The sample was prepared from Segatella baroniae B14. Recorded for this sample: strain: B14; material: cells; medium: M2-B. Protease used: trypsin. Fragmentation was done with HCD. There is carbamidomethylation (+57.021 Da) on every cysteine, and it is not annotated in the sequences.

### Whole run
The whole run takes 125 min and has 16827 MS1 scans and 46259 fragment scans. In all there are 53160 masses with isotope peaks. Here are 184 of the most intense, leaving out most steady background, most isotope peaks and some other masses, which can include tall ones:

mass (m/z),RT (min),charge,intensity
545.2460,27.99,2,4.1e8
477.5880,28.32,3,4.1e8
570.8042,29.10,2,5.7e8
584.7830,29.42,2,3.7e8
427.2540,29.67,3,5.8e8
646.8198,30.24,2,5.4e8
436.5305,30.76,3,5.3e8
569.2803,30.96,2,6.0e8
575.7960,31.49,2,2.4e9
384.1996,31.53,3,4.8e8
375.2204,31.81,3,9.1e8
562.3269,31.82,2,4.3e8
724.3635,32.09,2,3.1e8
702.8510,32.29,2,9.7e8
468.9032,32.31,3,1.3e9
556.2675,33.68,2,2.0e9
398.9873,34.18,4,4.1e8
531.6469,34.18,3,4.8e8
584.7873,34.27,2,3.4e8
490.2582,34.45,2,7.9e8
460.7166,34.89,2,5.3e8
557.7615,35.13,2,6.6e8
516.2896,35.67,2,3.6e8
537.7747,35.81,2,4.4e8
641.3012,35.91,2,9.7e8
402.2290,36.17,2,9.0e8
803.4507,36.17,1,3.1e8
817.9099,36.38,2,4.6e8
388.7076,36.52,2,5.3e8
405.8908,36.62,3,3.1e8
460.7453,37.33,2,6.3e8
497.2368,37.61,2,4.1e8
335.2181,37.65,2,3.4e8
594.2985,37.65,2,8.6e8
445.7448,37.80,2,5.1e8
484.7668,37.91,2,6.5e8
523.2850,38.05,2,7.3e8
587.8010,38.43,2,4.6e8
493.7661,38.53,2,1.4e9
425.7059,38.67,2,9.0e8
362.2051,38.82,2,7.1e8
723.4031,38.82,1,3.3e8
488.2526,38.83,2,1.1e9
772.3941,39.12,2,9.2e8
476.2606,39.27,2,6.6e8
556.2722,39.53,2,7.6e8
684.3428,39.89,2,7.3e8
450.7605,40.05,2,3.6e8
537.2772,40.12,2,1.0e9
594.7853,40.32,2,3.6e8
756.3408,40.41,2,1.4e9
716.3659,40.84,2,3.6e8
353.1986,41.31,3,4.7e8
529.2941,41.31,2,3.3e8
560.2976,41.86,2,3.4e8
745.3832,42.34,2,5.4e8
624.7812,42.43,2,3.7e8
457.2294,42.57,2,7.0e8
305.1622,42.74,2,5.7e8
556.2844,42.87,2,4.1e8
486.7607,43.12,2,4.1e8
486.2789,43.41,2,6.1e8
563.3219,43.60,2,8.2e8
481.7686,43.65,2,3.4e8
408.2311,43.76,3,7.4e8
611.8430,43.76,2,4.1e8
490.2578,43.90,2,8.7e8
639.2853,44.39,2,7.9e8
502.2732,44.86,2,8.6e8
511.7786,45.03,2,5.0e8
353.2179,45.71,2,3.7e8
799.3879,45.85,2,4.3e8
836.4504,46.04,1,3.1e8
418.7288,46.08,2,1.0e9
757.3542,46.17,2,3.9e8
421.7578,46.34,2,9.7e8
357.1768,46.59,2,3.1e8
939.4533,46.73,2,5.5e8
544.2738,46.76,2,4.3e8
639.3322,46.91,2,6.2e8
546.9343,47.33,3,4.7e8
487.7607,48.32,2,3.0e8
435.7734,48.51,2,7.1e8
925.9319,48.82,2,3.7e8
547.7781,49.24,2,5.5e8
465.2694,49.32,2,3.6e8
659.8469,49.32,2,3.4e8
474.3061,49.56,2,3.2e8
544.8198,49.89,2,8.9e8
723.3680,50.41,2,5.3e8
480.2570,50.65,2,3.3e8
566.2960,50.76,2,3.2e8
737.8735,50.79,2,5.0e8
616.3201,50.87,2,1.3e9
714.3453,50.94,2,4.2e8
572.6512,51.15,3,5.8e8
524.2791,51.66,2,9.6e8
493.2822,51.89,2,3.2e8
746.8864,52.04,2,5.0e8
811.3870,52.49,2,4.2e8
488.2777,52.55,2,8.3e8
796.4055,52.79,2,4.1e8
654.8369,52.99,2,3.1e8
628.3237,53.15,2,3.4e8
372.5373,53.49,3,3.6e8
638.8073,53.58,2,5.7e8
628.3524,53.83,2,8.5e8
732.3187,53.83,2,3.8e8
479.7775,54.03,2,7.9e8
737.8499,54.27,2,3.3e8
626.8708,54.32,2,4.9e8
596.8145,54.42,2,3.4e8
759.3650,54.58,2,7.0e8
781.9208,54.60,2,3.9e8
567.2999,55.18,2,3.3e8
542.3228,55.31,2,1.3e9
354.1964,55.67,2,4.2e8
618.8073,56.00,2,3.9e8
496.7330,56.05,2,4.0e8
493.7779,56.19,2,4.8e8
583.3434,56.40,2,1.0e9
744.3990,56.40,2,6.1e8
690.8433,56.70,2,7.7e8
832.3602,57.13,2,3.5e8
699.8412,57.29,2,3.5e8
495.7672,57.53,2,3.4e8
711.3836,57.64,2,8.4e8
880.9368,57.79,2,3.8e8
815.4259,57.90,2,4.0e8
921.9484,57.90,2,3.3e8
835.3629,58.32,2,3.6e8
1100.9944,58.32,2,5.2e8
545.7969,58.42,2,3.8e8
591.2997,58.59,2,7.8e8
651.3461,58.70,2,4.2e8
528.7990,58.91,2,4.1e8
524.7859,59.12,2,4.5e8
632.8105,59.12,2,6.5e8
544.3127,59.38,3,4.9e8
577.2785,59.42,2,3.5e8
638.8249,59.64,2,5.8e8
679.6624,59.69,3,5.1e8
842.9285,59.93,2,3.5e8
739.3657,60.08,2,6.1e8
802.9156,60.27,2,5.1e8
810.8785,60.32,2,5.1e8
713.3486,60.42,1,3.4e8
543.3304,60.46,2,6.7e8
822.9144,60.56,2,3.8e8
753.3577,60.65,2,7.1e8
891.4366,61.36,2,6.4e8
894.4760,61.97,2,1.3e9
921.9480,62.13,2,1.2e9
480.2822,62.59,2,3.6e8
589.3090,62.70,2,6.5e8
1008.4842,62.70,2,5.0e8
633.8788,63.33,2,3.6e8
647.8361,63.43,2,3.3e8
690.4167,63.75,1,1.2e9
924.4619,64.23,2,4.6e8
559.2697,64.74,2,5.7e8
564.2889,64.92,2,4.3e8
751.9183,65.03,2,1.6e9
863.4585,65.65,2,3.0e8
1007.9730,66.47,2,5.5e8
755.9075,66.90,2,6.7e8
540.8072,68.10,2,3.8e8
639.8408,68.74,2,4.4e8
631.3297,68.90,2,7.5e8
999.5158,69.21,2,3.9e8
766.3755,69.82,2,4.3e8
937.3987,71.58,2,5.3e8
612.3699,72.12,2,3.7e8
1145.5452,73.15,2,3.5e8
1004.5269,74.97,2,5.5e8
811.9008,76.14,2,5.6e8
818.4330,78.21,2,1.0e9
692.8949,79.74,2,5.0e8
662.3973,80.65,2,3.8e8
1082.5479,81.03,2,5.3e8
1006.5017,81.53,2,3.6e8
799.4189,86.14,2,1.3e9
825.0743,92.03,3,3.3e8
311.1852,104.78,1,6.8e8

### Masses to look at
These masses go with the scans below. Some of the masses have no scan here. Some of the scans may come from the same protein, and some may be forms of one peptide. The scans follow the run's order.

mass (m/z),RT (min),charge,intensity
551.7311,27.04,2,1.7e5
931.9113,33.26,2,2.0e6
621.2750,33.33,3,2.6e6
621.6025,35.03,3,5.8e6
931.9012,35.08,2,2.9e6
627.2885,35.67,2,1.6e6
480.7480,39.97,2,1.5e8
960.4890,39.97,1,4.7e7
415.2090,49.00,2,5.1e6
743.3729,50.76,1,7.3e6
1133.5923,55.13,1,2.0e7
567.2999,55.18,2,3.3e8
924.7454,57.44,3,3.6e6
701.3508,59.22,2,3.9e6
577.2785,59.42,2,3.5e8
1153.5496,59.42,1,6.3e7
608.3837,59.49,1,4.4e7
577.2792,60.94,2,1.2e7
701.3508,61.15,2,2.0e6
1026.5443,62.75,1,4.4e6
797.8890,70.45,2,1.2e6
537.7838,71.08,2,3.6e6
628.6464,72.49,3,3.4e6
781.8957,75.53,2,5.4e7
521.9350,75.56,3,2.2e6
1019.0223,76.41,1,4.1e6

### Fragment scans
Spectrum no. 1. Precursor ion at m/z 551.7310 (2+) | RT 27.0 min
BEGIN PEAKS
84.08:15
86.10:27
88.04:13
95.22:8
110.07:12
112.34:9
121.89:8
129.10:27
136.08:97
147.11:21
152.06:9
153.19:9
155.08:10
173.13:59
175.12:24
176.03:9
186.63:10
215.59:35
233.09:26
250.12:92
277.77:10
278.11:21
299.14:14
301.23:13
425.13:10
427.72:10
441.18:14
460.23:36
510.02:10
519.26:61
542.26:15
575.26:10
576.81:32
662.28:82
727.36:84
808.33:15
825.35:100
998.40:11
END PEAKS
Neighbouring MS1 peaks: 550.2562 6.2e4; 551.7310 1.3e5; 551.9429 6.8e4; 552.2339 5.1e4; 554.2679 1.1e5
Peptide candidates:
  NYYSDNGNR, probability 0.99
From: Uncharacterized protein (PBR_0667, D8DZR0, Segatella baroniae)
Labelled peaks: 88.04 = immonium D; 136.08 = immonium Y; 175.12 = y1; 250.12 = a2; 278.11 = b2; 441.18 = b3; 460.23 = y4; 662.28 = y6; 808.33 = y7-NH3; 825.35 = y7

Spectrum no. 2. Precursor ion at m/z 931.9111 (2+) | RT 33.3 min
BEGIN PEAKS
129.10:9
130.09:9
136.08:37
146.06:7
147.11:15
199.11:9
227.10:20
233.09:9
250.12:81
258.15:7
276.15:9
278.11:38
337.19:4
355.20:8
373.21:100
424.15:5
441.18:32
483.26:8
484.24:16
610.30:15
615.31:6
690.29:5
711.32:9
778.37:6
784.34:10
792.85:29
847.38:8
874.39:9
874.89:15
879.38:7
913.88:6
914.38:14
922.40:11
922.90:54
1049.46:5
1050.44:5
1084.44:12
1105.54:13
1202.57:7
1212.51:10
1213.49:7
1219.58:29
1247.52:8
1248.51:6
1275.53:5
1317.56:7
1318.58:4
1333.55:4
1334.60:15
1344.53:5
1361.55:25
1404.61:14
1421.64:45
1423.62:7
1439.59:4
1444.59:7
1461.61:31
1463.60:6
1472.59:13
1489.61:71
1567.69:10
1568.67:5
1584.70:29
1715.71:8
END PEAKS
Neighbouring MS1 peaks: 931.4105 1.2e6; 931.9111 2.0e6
Peptide candidates:
  NYYSDNGNRYNQPEK as its M+1 isotope, probability 0.99
From: Uncharacterized protein (PBR_0667, D8DZR0, Segatella baroniae)
Labelled peaks: 129.10 = y1-H2O; 130.09 = y1-NH3; 136.08 = immonium Y; 147.11 = y1; 199.11 = int(PE-CO); 227.10 = int(PE); 250.12 = a2; 258.15 = y2-H2O; 276.15 = y2; 278.11 = b2; 355.20 = y3-H2O; 373.21 = y3; 424.15 = b3-NH3; 441.18 = b3; 483.26 = y4-H2O; 484.24 = y4-NH3; 610.30 = y10++; 615.31 = y5; 711.32 = y12++; 778.37 = y6; 784.34 = y13-NH3++; 792.85 = y13++; 874.39 = y14++; 874.89 = y14++ isotope; 922.40 = prec-H2O++; 922.90 = prec-NH3++; 1084.44 = b9; 1105.54 = y9; 1202.57 = y10-NH3; 1219.58 = y10; 1247.52 = b10; 1317.56 = y11-NH3; 1333.55 = a11; 1334.60 = y11; 1344.53 = b11-NH3; 1361.55 = b11; 1404.61 = y12-NH3; 1421.64 = y12; 1461.61 = a12; 1472.59 = b12-NH3; 1489.61 = b12; 1567.69 = y13-NH3; 1568.67 = b13-H2O; 1584.70 = y13; 1715.71 = b14

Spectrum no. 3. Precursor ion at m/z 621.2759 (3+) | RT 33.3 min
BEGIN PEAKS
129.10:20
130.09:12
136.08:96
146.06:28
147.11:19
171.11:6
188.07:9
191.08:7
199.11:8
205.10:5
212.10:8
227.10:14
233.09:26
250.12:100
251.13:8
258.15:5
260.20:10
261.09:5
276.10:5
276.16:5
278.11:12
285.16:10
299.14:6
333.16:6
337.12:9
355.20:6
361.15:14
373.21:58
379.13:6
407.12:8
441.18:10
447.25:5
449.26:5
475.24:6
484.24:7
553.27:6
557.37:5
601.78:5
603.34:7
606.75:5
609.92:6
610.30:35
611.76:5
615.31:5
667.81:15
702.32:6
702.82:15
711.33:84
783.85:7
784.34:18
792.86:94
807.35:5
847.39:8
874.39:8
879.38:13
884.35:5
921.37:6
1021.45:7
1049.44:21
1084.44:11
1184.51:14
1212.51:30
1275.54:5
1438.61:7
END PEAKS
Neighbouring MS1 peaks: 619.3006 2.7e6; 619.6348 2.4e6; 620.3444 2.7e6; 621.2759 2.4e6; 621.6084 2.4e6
Peptide candidates:
  NYYSDNGNRYNQPEK, probability 0.99
From: Uncharacterized protein (PBR_0667, D8DZR0, Segatella baroniae)
Labelled peaks: 129.10 = y1-H2O; 130.09 = y1-NH3; 136.08 = immonium Y; 147.11 = y1; 199.11 = int(PE-CO); 227.10 = int(PE); 250.12 = a2; 258.15 = y2-H2O; 261.09 = b2-NH3; 276.16 = y2; 278.11 = b2; 355.20 = y3-H2O; 373.21 = y3; 441.18 = b3; 484.24 = y4-NH3; 553.27 = y9++; 601.78 = y10-NH3++; 610.30 = y10++; 615.31 = y5; 667.81 = y11++; 702.32 = y12-H2O++; 702.82 = y12-NH3++; 711.33 = y12++; 783.85 = y13-H2O++; 784.34 = y13-NH3++; 792.86 = y13++; 874.39 = y14++; 1084.44 = b9

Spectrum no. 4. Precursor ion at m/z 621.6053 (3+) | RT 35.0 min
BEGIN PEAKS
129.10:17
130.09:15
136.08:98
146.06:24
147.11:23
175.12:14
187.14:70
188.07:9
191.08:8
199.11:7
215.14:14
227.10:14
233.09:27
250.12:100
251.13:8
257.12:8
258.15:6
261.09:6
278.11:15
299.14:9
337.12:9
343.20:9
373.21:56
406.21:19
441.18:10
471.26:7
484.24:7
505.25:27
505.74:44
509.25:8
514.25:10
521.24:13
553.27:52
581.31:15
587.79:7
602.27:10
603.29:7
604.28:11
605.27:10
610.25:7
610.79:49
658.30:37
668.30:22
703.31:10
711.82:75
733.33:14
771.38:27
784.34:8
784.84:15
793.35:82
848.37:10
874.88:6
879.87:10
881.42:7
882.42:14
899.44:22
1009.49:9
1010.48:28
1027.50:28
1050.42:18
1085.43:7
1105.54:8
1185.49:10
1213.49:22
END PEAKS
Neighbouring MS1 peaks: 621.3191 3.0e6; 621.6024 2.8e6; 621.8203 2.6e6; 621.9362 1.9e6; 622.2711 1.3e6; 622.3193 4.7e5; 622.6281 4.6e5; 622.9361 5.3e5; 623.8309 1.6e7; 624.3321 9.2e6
Against scan 3, the neutral mass is about 0.99 Da heavier. The peaks in common include scan 3's b2, b3, y1, y3 and y9++. Moved by the same mass, divided by the ion's charge: scan 3's b9 to 1085.43, y10++ to 610.79, y11++ to 668.30, y12++ to 711.82, y13++ to 793.35.
Peptide candidates:
  NYYSDN(deam)GNRYNQPEK, probability 0.99
From: Uncharacterized protein (PBR_0667, D8DZR0, Segatella baroniae)
Labelled peaks: 129.10 = y1-H2O; 130.09 = y1-NH3; 136.08 = immonium Y; 147.11 = y1; 199.11 = int(PE-CO); 227.10 = int(PE); 250.12 = a2; 258.15 = y2-H2O; 261.09 = b2-NH3; 278.11 = b2; 373.21 = y3; 441.18 = b3; 484.24 = y4-NH3; 553.27 = y9++; 602.27 = y10-NH3++; 610.79 = y10++; 668.30 = y11++; 703.31 = y12-NH3++; 711.82 = y12++; 784.34 = y13-H2O++; 784.84 = y13-NH3++; 793.35 = y13++; 874.88 = y14++; 1085.43 = b9; 1105.54 = y9

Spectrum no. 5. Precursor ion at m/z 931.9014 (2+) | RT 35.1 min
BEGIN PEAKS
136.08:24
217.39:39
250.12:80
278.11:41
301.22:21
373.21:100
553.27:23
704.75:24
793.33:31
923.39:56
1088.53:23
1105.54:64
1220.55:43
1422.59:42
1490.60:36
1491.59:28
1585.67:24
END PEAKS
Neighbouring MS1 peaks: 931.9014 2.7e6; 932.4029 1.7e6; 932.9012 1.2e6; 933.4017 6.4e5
The same neutral mass as scan 4, at another charge and at about the same time. Recurring here: that scan's b2, y3, y9, y9++ and y13++.
Peptide candidates:
  NYYSDN(deam)GNRYNQPEK, probability 0.90
From: Uncharacterized protein (PBR_0667, D8DZR0, Segatella baroniae)
Labelled peaks: 136.08 = immonium Y; 250.12 = a2; 278.11 = b2; 373.21 = y3; 553.27 = y9++; 793.33 = y13++; 923.39 = prec-NH3++; 1088.53 = y9-NH3; 1105.54 = y9; 1220.55 = y10; 1422.59 = y12; 1490.60 = b12; 1585.67 = y13

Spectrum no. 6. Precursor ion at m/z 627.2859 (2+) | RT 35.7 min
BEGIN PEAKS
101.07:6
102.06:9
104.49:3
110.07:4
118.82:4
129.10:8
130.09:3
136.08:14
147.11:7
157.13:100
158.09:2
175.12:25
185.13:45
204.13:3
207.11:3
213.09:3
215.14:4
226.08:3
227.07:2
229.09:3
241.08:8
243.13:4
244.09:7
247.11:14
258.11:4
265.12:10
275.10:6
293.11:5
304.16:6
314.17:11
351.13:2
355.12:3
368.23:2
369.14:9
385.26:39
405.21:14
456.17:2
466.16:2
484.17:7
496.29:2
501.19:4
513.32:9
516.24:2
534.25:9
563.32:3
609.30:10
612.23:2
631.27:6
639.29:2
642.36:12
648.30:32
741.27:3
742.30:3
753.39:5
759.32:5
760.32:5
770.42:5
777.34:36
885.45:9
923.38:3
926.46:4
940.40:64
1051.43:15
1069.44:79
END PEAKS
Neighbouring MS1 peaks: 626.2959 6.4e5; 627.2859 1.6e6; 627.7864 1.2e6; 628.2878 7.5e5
Peptide candidates:
  AIEYENETER, probability 0.99
From: Uncharacterized protein (PBR_0667, D8DZR0, Segatella baroniae)
Labelled peaks: 102.06 = immonium E; 136.08 = immonium Y; 157.13 = a2; 158.09 = y1-NH3; 175.12 = y1; 185.13 = b2; 215.14 = int(IE-CO); 226.08 = int(EN-H2O); 243.13 = int(IE); 244.09 = int(EN); 265.12 = int(EY-CO); 275.10 = int(EY-H2O); 293.11 = int(EY); 304.16 = y2; 314.17 = b3; 405.21 = y3; 516.24 = y4-H2O; 534.25 = y4; 631.27 = y5-NH3; 648.30 = y5; 759.32 = y6-H2O; 760.32 = y6-NH3; 777.34 = y6; 923.38 = y7-NH3; 940.40 = y7; 1051.43 = y8-H2O; 1069.44 = y8

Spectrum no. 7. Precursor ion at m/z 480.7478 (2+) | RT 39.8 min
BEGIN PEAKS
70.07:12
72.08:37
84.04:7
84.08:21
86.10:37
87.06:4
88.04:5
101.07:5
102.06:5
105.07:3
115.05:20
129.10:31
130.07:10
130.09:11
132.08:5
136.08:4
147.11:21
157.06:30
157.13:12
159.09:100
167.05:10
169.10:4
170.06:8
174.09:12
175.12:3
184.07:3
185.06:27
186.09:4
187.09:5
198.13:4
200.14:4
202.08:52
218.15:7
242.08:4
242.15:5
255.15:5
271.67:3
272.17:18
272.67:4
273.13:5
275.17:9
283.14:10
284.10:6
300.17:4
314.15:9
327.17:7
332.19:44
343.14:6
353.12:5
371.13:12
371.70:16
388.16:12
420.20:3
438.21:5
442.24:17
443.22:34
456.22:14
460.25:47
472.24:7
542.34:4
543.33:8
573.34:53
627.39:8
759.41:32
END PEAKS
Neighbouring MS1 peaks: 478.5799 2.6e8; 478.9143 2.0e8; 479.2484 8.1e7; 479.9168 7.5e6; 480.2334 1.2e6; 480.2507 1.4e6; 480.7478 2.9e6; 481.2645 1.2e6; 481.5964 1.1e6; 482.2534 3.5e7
Peptide candidates:
  SNWIQGGAK, probability 0.99
From: Uncharacterized protein (PBR_0667, D8DZR0, Segatella baroniae)
Labelled peaks: 84.04 = immonium Q-NH3; 84.08 = immonium K-NH3; 86.10 = immonium L/I; 87.06 = immonium N; 101.07 = immonium Q; 115.05 = int(GG); 129.10 = y1-H2O; 130.09 = y1-NH3; 147.11 = y1; 159.09 = immonium W; 174.09 = a2; 184.07 = b2-H2O; 185.06 = b2-NH3; 186.09 = int(QG); 200.14 = y2-H2O; 202.08 = b2; 218.15 = y2; 242.15 = int(IQ); 272.17 = int(WI-CO); 275.17 = y3; 300.17 = int(WI); 314.15 = int(QGGA); 332.19 = y4; 371.13 = b3-NH3; 371.70 = y7-NH3++; 388.16 = b3; 443.22 = y5-NH3; 460.25 = y5; 472.24 = prec-NH3++; 573.34 = y6; 759.41 = y7

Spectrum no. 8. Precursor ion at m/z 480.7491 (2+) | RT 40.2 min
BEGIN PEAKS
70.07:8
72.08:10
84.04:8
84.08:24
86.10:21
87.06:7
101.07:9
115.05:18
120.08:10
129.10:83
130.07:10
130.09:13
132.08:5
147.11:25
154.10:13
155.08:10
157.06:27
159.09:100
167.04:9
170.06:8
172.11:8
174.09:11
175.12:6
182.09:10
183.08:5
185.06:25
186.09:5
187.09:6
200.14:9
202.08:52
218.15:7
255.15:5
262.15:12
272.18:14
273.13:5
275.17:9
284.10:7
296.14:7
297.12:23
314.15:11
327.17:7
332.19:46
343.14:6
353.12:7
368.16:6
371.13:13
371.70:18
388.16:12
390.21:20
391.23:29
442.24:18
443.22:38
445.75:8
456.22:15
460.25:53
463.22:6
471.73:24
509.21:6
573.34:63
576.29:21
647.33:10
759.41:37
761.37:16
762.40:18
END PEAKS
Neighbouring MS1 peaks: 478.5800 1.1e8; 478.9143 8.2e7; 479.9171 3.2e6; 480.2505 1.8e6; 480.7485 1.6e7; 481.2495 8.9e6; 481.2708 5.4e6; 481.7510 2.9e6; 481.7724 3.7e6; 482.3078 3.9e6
The same precursor as scan 7 and at about the same time. The peaks in common include scan 7's b3, y1, y2, y3, y4, y5, y6 and y7.
Peptide candidates:
  SNWIQGGAK, probability 0.99
From: Uncharacterized protein (PBR_0667, D8DZR0, Segatella baroniae)
Labelled peaks: 84.04 = immonium Q-NH3; 84.08 = immonium K-NH3; 86.10 = immonium L/I; 87.06 = immonium N; 101.07 = immonium Q; 115.05 = int(GG); 129.10 = y1-H2O; 130.09 = y1-NH3; 147.11 = y1; 159.09 = immonium W; 174.09 = a2; 185.06 = b2-NH3; 186.09 = int(QG); 200.14 = y2-H2O; 202.08 = b2; 218.15 = y2; 275.17 = y3; 314.15 = int(QGGA); 332.19 = y4; 371.13 = b3-NH3; 371.70 = y7-NH3++; 388.16 = b3; 443.22 = y5-NH3; 460.25 = y5; 573.34 = y6; 759.41 = y7

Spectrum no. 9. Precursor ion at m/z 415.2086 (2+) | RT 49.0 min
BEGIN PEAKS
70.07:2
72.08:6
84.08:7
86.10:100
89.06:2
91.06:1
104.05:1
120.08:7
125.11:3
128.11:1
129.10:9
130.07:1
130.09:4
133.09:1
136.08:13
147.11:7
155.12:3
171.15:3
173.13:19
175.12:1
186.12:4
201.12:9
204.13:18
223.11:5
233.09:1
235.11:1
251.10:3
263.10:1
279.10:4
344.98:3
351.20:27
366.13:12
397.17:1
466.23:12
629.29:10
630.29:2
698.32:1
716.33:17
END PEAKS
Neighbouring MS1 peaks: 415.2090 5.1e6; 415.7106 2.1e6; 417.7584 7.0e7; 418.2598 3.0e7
Peptide candidates:
  LSYDFGK, probability 0.99
From: Uncharacterized protein (PBR_0667, D8DZR0, Segatella baroniae)
Labelled peaks: 84.08 = immonium K-NH3; 86.10 = immonium L/I; 120.08 = immonium F; 129.10 = y1-H2O; 130.09 = y1-NH3; 136.08 = immonium Y; 147.11 = y1; 173.13 = a2; 186.12 = y2-H2O; 201.12 = b2; 204.13 = y2; 223.11 = int(SY-CO); 233.09 = int(SY-H2O); 235.11 = int(DF-CO); 251.10 = int(SY); 263.10 = int(DF); 279.10 = int(YD); 351.20 = y3; 366.13 = int(SYD); 466.23 = y4; 629.29 = y5; 698.32 = y6-H2O; 716.33 = y6

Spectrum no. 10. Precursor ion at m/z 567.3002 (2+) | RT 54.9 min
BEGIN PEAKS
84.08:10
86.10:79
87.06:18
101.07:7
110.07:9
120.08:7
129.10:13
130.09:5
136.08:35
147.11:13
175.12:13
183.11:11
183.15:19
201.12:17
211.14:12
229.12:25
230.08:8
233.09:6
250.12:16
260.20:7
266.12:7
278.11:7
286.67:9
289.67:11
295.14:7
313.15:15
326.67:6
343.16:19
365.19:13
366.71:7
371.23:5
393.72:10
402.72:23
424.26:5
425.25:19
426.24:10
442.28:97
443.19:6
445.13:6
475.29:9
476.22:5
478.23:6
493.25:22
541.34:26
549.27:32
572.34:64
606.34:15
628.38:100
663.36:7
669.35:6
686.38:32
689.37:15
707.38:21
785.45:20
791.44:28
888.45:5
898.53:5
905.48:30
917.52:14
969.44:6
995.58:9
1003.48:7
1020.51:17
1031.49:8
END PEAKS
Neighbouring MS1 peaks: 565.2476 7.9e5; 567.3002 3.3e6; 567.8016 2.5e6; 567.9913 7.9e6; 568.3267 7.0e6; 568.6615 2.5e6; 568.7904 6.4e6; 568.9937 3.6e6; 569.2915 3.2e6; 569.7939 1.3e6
Peptide candidates:
  LDNYSVPGLR, probability 0.99
From: Uncharacterized protein (PBR_0667, D8DZR0, Segatella baroniae)
Labelled peaks: 86.10 = immonium L/I; 87.06 = immonium N; 136.08 = immonium Y; 175.12 = y1; 201.12 = a2; 229.12 = b2; 230.08 = int(DN); 250.12 = int(NY-CO); 278.11 = int(NY); 343.16 = b3; 425.25 = y4-NH3; 442.28 = y4; 541.34 = y5; 628.38 = y6; 791.44 = y7; 888.45 = y8-NH3; 905.48 = y8; 1003.48 = y9-NH3; 1020.51 = y9
Apparently also in the isolation window: LNHQITPLVNPSQIK (3+, m/z 567.99): 147.11 = y1; 260.20 = y2; 365.19 = b3; 493.25 = b4; 572.34 = y5; 606.34 = b5; 686.38 = y6; 707.38 = b6; 785.45 = y7; 898.53 = y8; 917.52 = b8

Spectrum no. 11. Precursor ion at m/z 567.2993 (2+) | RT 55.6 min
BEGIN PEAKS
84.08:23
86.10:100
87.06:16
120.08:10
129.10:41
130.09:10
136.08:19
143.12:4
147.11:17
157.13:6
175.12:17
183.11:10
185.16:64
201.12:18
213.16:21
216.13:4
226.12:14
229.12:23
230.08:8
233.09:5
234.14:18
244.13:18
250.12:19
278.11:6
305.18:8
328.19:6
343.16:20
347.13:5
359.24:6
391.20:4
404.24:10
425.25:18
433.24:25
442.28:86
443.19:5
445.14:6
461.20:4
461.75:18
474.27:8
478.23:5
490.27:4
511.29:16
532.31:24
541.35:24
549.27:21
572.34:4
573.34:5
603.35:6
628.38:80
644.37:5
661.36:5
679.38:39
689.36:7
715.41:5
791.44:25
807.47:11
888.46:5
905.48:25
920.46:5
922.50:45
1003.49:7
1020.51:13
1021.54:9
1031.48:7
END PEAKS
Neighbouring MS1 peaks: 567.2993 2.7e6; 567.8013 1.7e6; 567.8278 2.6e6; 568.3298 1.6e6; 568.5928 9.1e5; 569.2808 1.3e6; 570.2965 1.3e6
The same precursor as scan 10. Shared peaks include that scan's b3, y1, y4, y5, y6, y7, y8 and y9.
Peptide candidates:
  LDNYSVPGLR, probability 0.99
From: Uncharacterized protein (PBR_0667, D8DZR0, Segatella baroniae)
Labelled peaks: 86.10 = immonium L/I; 87.06 = immonium N; 136.08 = immonium Y; 175.12 = y1; 201.12 = a2; 229.12 = b2; 230.08 = int(DN); 250.12 = int(NY-CO); 278.11 = int(NY); 343.16 = b3; 425.25 = y4-NH3; 442.28 = y4; 541.35 = y5; 628.38 = y6; 791.44 = y7; 888.46 = y8-NH3; 905.48 = y8; 1003.49 = y9-NH3; 1020.51 = y9

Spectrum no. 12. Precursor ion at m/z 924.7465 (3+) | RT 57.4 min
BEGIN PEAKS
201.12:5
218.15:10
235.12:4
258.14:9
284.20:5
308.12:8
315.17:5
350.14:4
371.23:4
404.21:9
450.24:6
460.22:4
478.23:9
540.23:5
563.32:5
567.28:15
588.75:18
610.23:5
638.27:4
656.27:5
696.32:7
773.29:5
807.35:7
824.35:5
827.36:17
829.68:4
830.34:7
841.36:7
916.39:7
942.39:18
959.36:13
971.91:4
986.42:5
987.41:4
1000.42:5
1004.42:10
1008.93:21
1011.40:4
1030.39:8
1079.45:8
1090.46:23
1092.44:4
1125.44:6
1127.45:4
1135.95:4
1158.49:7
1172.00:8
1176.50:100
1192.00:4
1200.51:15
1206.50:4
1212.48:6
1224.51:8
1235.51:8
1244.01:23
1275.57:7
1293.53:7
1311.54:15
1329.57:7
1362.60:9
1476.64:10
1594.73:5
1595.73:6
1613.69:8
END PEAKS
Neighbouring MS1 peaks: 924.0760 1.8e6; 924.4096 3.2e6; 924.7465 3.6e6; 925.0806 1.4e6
Peptide candidates:
  LGISGYYGQSMHNSVPHDMEYGEAK as its M+2 isotope, probability 0.99
From: Uncharacterized protein (PBR_0667, D8DZR0, Segatella baroniae)
Labelled peaks: 201.12 = y2-NH3; 218.15 = y2; 235.12 = int(PH); 258.14 = int(GIS); 284.20 = b3; 308.12 = int(SGY); 315.17 = int(GISG); 350.14 = int(PHD); 371.23 = b4; 404.21 = y4; 540.23 = y9++; 567.28 = y5; 588.75 = y10++; 610.23 = int(PHDME); 696.32 = y6; 773.29 = int(PHDMEY); 807.35 = y14++; 827.36 = y7; 829.68 = y22+++; 916.39 = y16++; 942.39 = y8; 971.91 = y17-NH3++; 1000.42 = y18-NH3++; 1008.93 = y18++; 1079.45 = y9; 1090.46 = y19++; 1158.49 = y10-H2O; 1172.00 = y20++; 1176.50 = y10; 1192.00 = y21-NH3++; 1200.51 = y21++; 1235.51 = y22-NH3++; 1244.01 = y22++; 1275.57 = y11; 1362.60 = y12; 1476.64 = y13; 1594.73 = b15; 1595.73 = b15 isotope; 1613.69 = y14

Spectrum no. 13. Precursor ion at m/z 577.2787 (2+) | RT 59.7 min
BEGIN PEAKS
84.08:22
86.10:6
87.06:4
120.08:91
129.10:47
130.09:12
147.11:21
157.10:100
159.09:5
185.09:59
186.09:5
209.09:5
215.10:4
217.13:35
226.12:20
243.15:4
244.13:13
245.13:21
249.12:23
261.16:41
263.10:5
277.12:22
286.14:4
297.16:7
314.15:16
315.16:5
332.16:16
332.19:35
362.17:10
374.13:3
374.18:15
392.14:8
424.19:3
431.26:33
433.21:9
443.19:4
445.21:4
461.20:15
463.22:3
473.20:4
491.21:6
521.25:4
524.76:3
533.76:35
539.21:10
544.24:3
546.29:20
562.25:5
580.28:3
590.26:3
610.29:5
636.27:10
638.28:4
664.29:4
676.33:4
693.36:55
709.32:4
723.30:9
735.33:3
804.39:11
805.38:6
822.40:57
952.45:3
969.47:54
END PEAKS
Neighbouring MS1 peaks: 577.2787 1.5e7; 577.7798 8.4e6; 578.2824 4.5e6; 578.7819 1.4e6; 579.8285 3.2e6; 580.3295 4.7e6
Peptide candidates:
  SPFEFDVANK, probability 0.99
From: Uncharacterized protein (PBR_0667, D8DZR0, Segatella baroniae)
Labelled peaks: 84.08 = immonium K-NH3; 87.06 = immonium N; 120.08 = immonium F; 129.10 = y1-H2O; 130.09 = y1-NH3; 147.11 = y1; 157.10 = a2; 185.09 = b2; 215.10 = int(DV); 217.13 = int(PF-CO); 243.15 = y2-H2O; 244.13 = y2-NH3; 245.13 = int(PF); 249.12 = int(FE-CO); 261.16 = y2; 263.10 = int(FD); 277.12 = int(FE); 314.15 = b3-H2O; 315.16 = y3-NH3; 332.16 = b3; 332.19 = y3; 362.17 = int(FDV); 374.13 = int(EFD-H2O); 392.14 = int(EFD); 424.19 = int(FEF); 431.26 = y4; 433.21 = a4; 443.19 = b4-H2O; 461.20 = b4; 491.21 = int(EFDV); 524.76 = y9-H2O++; 533.76 = y9++; 539.21 = int(FEFD); 546.29 = y5; 590.26 = b5-H2O; 636.27 = int(PFEFD); 676.33 = y6-NH3; 693.36 = y6; 723.30 = b6; 735.33 = int(PFEFDV); 804.39 = y7-H2O; 805.38 = y7-NH3; 822.40 = y7; 969.47 = y8

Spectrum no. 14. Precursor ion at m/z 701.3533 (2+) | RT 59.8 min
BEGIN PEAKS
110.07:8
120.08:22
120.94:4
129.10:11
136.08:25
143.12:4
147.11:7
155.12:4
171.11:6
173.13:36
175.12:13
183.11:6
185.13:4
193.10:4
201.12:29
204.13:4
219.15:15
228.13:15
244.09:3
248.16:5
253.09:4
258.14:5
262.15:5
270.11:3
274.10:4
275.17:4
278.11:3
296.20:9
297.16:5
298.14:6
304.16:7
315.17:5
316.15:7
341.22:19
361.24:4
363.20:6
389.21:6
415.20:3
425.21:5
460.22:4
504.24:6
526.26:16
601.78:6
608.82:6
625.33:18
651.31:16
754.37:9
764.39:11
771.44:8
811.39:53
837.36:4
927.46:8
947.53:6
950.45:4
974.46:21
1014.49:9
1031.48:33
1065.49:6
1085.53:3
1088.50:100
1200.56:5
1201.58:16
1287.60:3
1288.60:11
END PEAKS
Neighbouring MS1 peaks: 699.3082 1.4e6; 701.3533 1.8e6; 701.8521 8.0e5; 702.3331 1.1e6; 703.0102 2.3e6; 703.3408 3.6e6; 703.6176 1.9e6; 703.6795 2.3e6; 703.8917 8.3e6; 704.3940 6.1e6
Peptide candidates:
  LSIGGYGEVTYSR, probability 0.99
From: Uncharacterized protein (PBR_0667, D8DZR0, Segatella baroniae)
Labelled peaks: 136.08 = immonium Y; 143.12 = int(IG-CO); 171.11 = int(IG); 173.13 = a2; 175.12 = y1; 183.11 = b2-H2O; 201.12 = b2; 228.13 = int(IGG); 258.14 = int(SIG); 262.15 = y2; 278.11 = int(GGY); 296.20 = b3-H2O; 315.17 = int(SIGG); 425.21 = y3; 526.26 = y4; 625.33 = y5; 754.37 = y6; 811.39 = y7; 974.46 = y8; 1031.48 = y9; 1088.50 = y10; 1201.58 = y11; 1288.60 = y12

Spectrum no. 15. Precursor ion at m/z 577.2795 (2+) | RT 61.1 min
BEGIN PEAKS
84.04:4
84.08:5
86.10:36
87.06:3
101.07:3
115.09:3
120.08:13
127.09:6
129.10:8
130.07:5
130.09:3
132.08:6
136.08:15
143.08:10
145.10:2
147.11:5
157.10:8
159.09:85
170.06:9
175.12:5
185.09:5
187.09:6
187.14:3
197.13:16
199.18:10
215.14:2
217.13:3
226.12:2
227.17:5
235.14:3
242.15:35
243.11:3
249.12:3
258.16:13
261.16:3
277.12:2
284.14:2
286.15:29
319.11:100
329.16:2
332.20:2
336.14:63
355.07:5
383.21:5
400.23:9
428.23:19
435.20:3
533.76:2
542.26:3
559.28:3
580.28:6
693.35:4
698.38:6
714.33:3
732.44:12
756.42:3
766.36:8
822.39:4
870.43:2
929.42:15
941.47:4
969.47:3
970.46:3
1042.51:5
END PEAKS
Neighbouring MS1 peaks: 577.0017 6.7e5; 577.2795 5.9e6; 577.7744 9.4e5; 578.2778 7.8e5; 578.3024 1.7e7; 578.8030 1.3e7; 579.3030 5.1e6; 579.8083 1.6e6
The same precursor as scan 13. The peaks in common include that scan's b2, y1, y2, y6, y7, y8 and y9++.
Peptide candidates:
  SPFEFDVANK, probability 0.90
From: Uncharacterized protein (PBR_0667, D8DZR0, Segatella baroniae)
Labelled peaks: 84.04 = immonium E-H2O; 84.08 = immonium K-NH3; 87.06 = immonium N; 120.08 = immonium F; 129.10 = y1-H2O; 130.09 = y1-NH3; 147.11 = y1; 157.10 = a2; 185.09 = b2; 261.16 = y2; 533.76 = y9++; 693.35 = y6; 822.39 = y7; 969.47 = y8

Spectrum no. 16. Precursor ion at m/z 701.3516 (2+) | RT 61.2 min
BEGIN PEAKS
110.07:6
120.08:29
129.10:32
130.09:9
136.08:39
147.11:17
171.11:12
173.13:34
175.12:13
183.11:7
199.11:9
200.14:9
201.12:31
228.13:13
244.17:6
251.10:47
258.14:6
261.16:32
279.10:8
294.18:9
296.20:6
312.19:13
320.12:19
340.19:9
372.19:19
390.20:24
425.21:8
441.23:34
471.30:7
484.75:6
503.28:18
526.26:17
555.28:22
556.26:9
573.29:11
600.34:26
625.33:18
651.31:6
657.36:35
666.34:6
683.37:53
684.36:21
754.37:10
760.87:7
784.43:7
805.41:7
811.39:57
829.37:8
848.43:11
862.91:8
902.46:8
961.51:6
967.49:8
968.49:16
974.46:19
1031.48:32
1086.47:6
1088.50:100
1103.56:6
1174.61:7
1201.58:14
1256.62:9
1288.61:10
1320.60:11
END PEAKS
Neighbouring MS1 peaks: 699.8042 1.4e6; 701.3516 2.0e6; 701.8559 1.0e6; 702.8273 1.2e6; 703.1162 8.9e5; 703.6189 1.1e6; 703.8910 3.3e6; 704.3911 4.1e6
Same precursor as scan 14. Shared peaks include scan 14's y5, y6, y7, y8, y9, y10, y11 and y12.
Peptide candidates:
  LSIGGYGEVTYSR, probability 0.99
From: Uncharacterized protein (PBR_0667, D8DZR0, Segatella baroniae)
Labelled peaks: 136.08 = immonium Y; 173.13 = a2; 175.12 = y1; 183.11 = b2-H2O; 201.12 = b2; 228.13 = int(IGG); 258.14 = int(SIG); 296.20 = b3-H2O; 425.21 = y3; 526.26 = y4; 625.33 = y5; 754.37 = y6; 811.39 = y7; 974.46 = y8; 1031.48 = y9; 1088.50 = y10; 1201.58 = y11; 1288.61 = y12

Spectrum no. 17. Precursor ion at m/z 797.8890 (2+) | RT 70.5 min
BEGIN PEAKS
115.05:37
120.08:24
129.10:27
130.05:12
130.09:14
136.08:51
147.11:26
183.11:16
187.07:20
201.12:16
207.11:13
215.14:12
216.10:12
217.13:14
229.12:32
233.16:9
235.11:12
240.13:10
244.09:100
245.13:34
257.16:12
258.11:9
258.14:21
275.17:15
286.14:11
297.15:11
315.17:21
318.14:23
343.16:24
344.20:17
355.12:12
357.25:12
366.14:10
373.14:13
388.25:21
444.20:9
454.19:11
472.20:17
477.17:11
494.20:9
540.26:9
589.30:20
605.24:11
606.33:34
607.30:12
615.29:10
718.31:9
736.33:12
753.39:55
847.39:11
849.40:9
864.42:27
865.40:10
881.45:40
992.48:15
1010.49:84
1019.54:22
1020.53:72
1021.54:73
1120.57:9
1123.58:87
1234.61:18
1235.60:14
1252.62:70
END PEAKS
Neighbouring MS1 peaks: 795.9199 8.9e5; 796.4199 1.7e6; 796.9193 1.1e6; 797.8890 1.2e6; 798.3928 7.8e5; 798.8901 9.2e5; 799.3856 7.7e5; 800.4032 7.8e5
Peptide candidates:
  GGEVELEQFW(diox)LQK, probability 0.90
From: Uncharacterized protein (PBR_0667, D8DZR0, Segatella baroniae)
Labelled peaks: 115.05 = b2; 120.08 = immonium F; 129.10 = y1-H2O; 130.09 = y1-NH3; 147.11 = y1; 187.07 = int(GE); 201.12 = int(EV-CO); 216.10 = a3; 229.12 = int(EV); 244.09 = b3; 257.16 = y2-H2O; 258.11 = int(EQ); 258.14 = y2-NH3; 275.17 = y2; 286.14 = int(GEV); 315.17 = a4; 343.16 = b4; 388.25 = y3; 454.19 = b5-H2O; 472.20 = b5; 589.30 = y4-NH3; 606.33 = y4; 753.39 = y5; 864.42 = y6-NH3; 881.45 = y6; 992.48 = y7-H2O; 1010.49 = y7; 1123.58 = y8; 1234.61 = y9-H2O; 1235.60 = y9-NH3; 1252.62 = y9

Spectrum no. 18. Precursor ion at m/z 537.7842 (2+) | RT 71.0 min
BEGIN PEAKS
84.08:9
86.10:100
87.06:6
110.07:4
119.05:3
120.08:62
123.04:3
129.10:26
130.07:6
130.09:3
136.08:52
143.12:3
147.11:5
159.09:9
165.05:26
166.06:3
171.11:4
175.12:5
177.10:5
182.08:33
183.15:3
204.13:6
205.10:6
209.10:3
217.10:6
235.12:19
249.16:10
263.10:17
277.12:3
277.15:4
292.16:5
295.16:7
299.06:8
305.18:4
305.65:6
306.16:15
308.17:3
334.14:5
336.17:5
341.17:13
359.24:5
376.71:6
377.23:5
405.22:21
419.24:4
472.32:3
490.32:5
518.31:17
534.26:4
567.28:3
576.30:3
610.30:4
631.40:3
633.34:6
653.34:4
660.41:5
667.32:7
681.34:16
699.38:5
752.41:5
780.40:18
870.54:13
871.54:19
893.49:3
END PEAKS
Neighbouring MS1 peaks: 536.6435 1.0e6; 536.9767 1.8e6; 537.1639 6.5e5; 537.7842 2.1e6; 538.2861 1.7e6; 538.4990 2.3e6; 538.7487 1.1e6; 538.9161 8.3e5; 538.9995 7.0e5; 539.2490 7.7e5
Peptide candidates:
  FDIPHAVIY, probability 0.99
From: Uncharacterized protein (PBR_0667, D8DZR0, Segatella baroniae)
Labelled peaks: 86.10 = immonium L/I; 110.07 = immonium H; 120.08 = immonium F; 136.08 = immonium Y; 143.12 = int(AV-CO); 171.11 = int(AV); 182.08 = y1; 209.10 = int(HA); 263.10 = b2; 277.15 = y2-H2O; 295.16 = y2; 305.65 = b5++; 306.16 = int(PHA); 308.17 = int(HAV); 341.17 = b6++; 405.22 = int(PHAV); 419.24 = int(IPHA); 518.31 = int(PHAVI); 610.30 = b5; 653.34 = a6; 681.34 = b6; 699.38 = y6; 752.41 = a7; 780.40 = b7; 893.49 = b8

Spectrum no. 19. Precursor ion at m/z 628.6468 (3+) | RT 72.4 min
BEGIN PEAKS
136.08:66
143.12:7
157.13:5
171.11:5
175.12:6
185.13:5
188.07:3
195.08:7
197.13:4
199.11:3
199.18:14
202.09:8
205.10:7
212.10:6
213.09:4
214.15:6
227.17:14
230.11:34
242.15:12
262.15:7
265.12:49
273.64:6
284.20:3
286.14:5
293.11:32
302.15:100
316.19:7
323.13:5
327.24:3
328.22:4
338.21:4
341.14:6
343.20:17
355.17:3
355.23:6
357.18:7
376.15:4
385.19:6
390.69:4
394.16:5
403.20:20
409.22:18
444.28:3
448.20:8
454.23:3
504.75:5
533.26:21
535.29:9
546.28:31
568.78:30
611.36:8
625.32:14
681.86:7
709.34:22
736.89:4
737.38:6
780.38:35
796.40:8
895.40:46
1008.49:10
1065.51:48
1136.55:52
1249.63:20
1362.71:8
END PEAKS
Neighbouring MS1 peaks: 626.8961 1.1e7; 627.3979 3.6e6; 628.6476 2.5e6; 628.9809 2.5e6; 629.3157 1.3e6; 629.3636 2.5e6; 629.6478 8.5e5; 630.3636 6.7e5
Peptide candidates:
  YETQLLAGLDAYHFSR, probability 0.99
From: Uncharacterized protein (PBR_0667, D8DZR0, Segatella baroniae)
Labelled peaks: 136.08 = immonium Y; 143.12 = int(GL-CO); 157.13 = int(LA-CO); 171.11 = int(GL); 175.12 = y1; 185.13 = int(LA); 199.18 = int(LL-CO); 212.10 = int(TQ-H2O); 214.15 = int(QL-CO); 227.17 = int(LL); 230.11 = int(TQ); 242.15 = int(QL); 262.15 = y2; 265.12 = a2; 273.64 = y4++; 286.14 = int(GLD); 293.11 = b2; 343.20 = int(TQL); 355.17 = y5++; 355.23 = int(QLL); 357.18 = int(AGLD); 376.15 = b3-H2O; 390.69 = y6++; 394.16 = b3; 409.22 = y3; 448.20 = y7++; 504.75 = y8++; 533.26 = y9++; 546.28 = y4; 568.78 = y10++; 625.32 = y11++; 681.86 = y12++; 709.34 = y5; 736.89 = y13-H2O++; 737.38 = y13-NH3++; 780.38 = y6; 895.40 = y7; 1008.49 = y8; 1065.51 = y9; 1136.55 = y10; 1249.63 = y11; 1362.71 = y12

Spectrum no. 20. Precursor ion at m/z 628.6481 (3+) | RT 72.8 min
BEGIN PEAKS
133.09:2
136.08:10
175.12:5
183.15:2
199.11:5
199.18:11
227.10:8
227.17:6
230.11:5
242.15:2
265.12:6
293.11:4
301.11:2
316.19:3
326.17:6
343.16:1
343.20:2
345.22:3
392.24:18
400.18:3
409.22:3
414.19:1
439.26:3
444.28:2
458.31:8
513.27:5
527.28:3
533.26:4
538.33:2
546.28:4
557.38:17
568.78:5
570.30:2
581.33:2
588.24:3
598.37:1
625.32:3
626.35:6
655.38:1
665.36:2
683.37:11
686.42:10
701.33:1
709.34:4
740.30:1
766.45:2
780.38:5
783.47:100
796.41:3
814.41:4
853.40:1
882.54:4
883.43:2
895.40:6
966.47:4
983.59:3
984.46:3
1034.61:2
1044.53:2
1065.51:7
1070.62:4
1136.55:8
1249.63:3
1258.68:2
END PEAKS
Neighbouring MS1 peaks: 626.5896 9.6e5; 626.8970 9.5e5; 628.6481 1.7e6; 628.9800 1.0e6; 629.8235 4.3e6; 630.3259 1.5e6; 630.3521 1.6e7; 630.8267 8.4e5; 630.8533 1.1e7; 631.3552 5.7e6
The same precursor as scan 19 and at about the same time. The peaks in common include scan 19's y6, y7, y9, y9++, y10, y10++, y11 and y11++.
Peptide candidates:
  YETQLLAGLDAYHFSR, probability 0.99
From: Uncharacterized protein (PBR_0667, D8DZR0, Segatella baroniae)
Labelled peaks: 136.08 = immonium Y; 175.12 = y1; 242.15 = int(LAG); 265.12 = a2; 293.11 = b2; 409.22 = y3; 533.26 = y9++; 546.28 = y4; 568.78 = y10++; 625.32 = y11++; 709.34 = y5; 780.38 = y6; 895.40 = y7; 1065.51 = y9; 1136.55 = y10; 1249.63 = y11

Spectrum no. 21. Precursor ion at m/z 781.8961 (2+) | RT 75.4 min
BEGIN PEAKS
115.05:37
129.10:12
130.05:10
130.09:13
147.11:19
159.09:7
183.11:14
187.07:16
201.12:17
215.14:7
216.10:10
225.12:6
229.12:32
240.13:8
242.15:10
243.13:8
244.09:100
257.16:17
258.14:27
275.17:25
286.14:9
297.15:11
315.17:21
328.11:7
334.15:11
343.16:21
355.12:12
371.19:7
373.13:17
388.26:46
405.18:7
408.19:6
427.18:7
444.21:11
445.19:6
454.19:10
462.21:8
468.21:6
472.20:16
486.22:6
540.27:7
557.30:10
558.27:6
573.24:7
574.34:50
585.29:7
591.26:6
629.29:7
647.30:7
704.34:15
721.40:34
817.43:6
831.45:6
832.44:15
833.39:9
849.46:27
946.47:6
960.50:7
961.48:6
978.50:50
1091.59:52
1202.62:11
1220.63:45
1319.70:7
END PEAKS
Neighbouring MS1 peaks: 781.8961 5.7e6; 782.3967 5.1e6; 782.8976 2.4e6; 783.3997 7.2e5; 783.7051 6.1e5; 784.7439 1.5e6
Against scan 17, the neutral mass is about 31.99 Da lighter. The peaks in common include that scan's b2, b3, b4, b5, y1, y2 and y3. Moved by the same mass: scan 17's y4 to 574.34, y5 to 721.40, y6 to 849.46, y7 to 978.50, y8 to 1091.59.
Peptide candidates:
  GGEVELEQFWLQK, probability 0.99
From: Uncharacterized protein (PBR_0667, D8DZR0, Segatella baroniae)
Labelled peaks: 115.05 = b2; 129.10 = y1-H2O; 130.09 = y1-NH3; 147.11 = y1; 159.09 = immonium W; 187.07 = int(GE); 201.12 = int(EV-CO); 215.14 = int(EL-CO); 216.10 = a3; 225.12 = int(EL-H2O); 229.12 = int(EV); 242.15 = int(LQ); 243.13 = int(EL); 244.09 = b3; 257.16 = y2-H2O; 258.14 = y2-NH3; 275.17 = y2; 286.14 = int(GEV); 315.17 = a4; 334.15 = int(FW); 343.16 = b4; 371.19 = int(LEQ); 388.26 = y3; 405.18 = int(EQF); 444.21 = a5; 454.19 = b5-H2O; 462.21 = int(QFW); 472.20 = b5; 574.34 = y4; 585.29 = b6; 591.26 = int(EQFW); 721.40 = y5; 832.44 = y6-NH3; 849.46 = y6; 960.50 = y7-H2O; 961.48 = y7-NH3; 978.50 = y7; 1091.59 = y8; 1202.62 = y9-H2O; 1220.63 = y9; 1319.70 = y10

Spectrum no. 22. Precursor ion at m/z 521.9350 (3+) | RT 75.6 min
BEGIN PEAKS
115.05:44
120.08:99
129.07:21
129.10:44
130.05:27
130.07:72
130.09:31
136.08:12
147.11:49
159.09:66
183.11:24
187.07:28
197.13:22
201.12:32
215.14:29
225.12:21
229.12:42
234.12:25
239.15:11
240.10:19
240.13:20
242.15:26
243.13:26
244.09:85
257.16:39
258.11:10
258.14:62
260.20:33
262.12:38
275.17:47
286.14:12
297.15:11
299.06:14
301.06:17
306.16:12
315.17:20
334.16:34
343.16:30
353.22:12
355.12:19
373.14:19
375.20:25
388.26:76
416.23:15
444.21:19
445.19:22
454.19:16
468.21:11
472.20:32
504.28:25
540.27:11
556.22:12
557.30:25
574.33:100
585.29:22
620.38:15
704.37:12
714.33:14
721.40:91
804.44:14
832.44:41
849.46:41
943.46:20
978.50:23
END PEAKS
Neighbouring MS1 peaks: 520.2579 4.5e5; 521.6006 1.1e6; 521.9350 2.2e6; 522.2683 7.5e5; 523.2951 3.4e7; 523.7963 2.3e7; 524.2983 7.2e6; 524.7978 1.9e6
Peptide candidates:
  GGEVELEQFWLQK as its M+1 isotope, probability 0.99
From: Uncharacterized protein (PBR_0667, D8DZR0, Segatella baroniae)
Labelled peaks: 115.05 = b2; 120.08 = immonium F; 129.10 = y1-H2O; 130.09 = y1-NH3; 147.11 = y1; 159.09 = immonium W; 187.07 = int(GE); 201.12 = int(EV-CO); 215.14 = int(EL-CO); 225.12 = int(EL-H2O); 229.12 = int(EV); 240.10 = int(EQ-H2O); 242.15 = int(LQ); 243.13 = int(EL); 244.09 = b3; 257.16 = y2-H2O; 258.11 = int(EQ); 258.14 = y2-NH3; 275.17 = y2; 286.14 = int(GEV); 306.16 = int(FW-CO); 315.17 = a4; 334.16 = int(FW); 343.16 = b4; 388.26 = y3; 444.21 = a5; 454.19 = b5-H2O; 472.20 = b5; 557.30 = y4-NH3; 574.33 = y4; 585.29 = b6; 704.37 = y5-NH3; 714.33 = b7; 721.40 = y5; 832.44 = y6-NH3; 849.46 = y6; 978.50 = y7

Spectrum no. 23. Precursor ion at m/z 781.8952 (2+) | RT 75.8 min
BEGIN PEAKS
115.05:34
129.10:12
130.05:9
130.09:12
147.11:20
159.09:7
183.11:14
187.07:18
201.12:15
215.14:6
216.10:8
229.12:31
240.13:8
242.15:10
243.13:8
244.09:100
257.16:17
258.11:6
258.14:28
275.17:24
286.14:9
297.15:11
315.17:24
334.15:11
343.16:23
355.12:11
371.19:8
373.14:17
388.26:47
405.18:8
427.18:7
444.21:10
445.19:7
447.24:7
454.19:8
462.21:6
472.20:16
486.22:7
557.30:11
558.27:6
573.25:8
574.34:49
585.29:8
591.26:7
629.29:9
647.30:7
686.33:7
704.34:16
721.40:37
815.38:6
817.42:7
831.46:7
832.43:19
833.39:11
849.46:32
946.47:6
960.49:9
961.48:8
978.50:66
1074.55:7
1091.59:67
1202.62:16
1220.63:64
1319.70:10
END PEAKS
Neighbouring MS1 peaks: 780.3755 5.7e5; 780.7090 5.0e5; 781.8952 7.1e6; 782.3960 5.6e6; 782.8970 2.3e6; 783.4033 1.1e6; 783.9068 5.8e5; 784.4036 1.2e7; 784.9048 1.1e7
Same precursor as scan 21 and at about the same time. The peaks in common include that scan's y3, y4, y5, y6, y7, y8, y9 and y10.
Peptide candidates:
  GGEVELEQFWLQK, probability 0.99
From: Uncharacterized protein (PBR_0667, D8DZR0, Segatella baroniae)
Labelled peaks: 115.05 = b2; 129.10 = y1-H2O; 130.09 = y1-NH3; 147.11 = y1; 159.09 = immonium W; 187.07 = int(GE); 201.12 = int(EV-CO); 215.14 = int(EL-CO); 216.10 = a3; 229.12 = int(EV); 242.15 = int(LQ); 243.13 = int(EL); 244.09 = b3; 257.16 = y2-H2O; 258.11 = int(EQ); 258.14 = y2-NH3; 275.17 = y2; 286.14 = int(GEV); 315.17 = a4; 334.15 = int(FW); 343.16 = b4; 371.19 = int(LEQ); 388.26 = y3; 405.18 = int(EQF); 444.21 = a5; 447.24 = int(FWL); 454.19 = b5-H2O; 462.21 = int(QFW); 472.20 = b5; 557.30 = a6; 574.34 = y4; 585.29 = b6; 591.26 = int(EQFW); 721.40 = y5; 832.43 = y6-NH3; 849.46 = y6; 960.49 = y7-H2O; 961.48 = y7-NH3; 978.50 = y7; 1074.55 = y8-NH3; 1091.59 = y8; 1202.62 = y9-H2O; 1220.63 = y9; 1319.70 = y10

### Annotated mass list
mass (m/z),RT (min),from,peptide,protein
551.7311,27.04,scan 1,NYYSDNGNR,Uncharacterized protein (D8DZR0)
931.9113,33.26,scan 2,NYYSDNGNRYNQPEK as its M+1 isotope,Uncharacterized protein (D8DZR0)
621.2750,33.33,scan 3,NYYSDNGNRYNQPEK,Uncharacterized protein (D8DZR0)
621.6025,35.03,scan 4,NYYSDN(deam)GNRYNQPEK,Uncharacterized protein (D8DZR0)
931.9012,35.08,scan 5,NYYSDN(deam)GNRYNQPEK,Uncharacterized protein (D8DZR0)
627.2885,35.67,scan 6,AIEYENETER,Uncharacterized protein (D8DZR0)
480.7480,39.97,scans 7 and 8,SNWIQGGAK,Uncharacterized protein (D8DZR0)
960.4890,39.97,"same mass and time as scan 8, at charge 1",SNWIQGGAK,Uncharacterized protein (D8DZR0)
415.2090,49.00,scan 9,LSYDFGK,Uncharacterized protein (D8DZR0)
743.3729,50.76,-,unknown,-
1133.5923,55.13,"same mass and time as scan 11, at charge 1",LDNYSVPGLR,Uncharacterized protein (D8DZR0)
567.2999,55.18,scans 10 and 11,LDNYSVPGLR,Uncharacterized protein (D8DZR0)
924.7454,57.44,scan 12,LGISGYYGQSMHNSVPHDMEYGEAK as its M+2 isotope,Uncharacterized protein (D8DZR0)
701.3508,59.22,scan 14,LSIGGYGEVTYSR,Uncharacterized protein (D8DZR0)
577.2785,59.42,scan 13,SPFEFDVANK,Uncharacterized protein (D8DZR0)
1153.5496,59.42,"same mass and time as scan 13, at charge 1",SPFEFDVANK,Uncharacterized protein (D8DZR0)
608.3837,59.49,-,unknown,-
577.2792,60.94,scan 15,SPFEFDVANK,Uncharacterized protein (D8DZR0)
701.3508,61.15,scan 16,LSIGGYGEVTYSR,Uncharacterized protein (D8DZR0)
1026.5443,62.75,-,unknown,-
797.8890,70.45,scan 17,GGEVELEQFW(diox)LQK,Uncharacterized protein (D8DZR0)
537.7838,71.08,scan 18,FDIPHAVIY,Uncharacterized protein (D8DZR0)
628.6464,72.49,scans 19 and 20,YETQLLAGLDAYHFSR,Uncharacterized protein (D8DZR0)
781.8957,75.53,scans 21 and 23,GGEVELEQFWLQK,Uncharacterized protein (D8DZR0)
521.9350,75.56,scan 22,GGEVELEQFWLQK as its M+1 isotope,Uncharacterized protein (D8DZR0)
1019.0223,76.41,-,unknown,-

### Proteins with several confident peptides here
- Scans 1, 2, 3, 4, 5, 6, 7, 8, 9, 10, 11, 12, 13, 14, 15, 16, 17, 18, 19, 20, 21, 22 and 23: 12 peptides of Uncharacterized protein (PBR_0667, D8DZR0, Segatella baroniae). These scans cover residues 40-67, 77-92, 118-140, 202-236 and 243-277 of its 435 residues.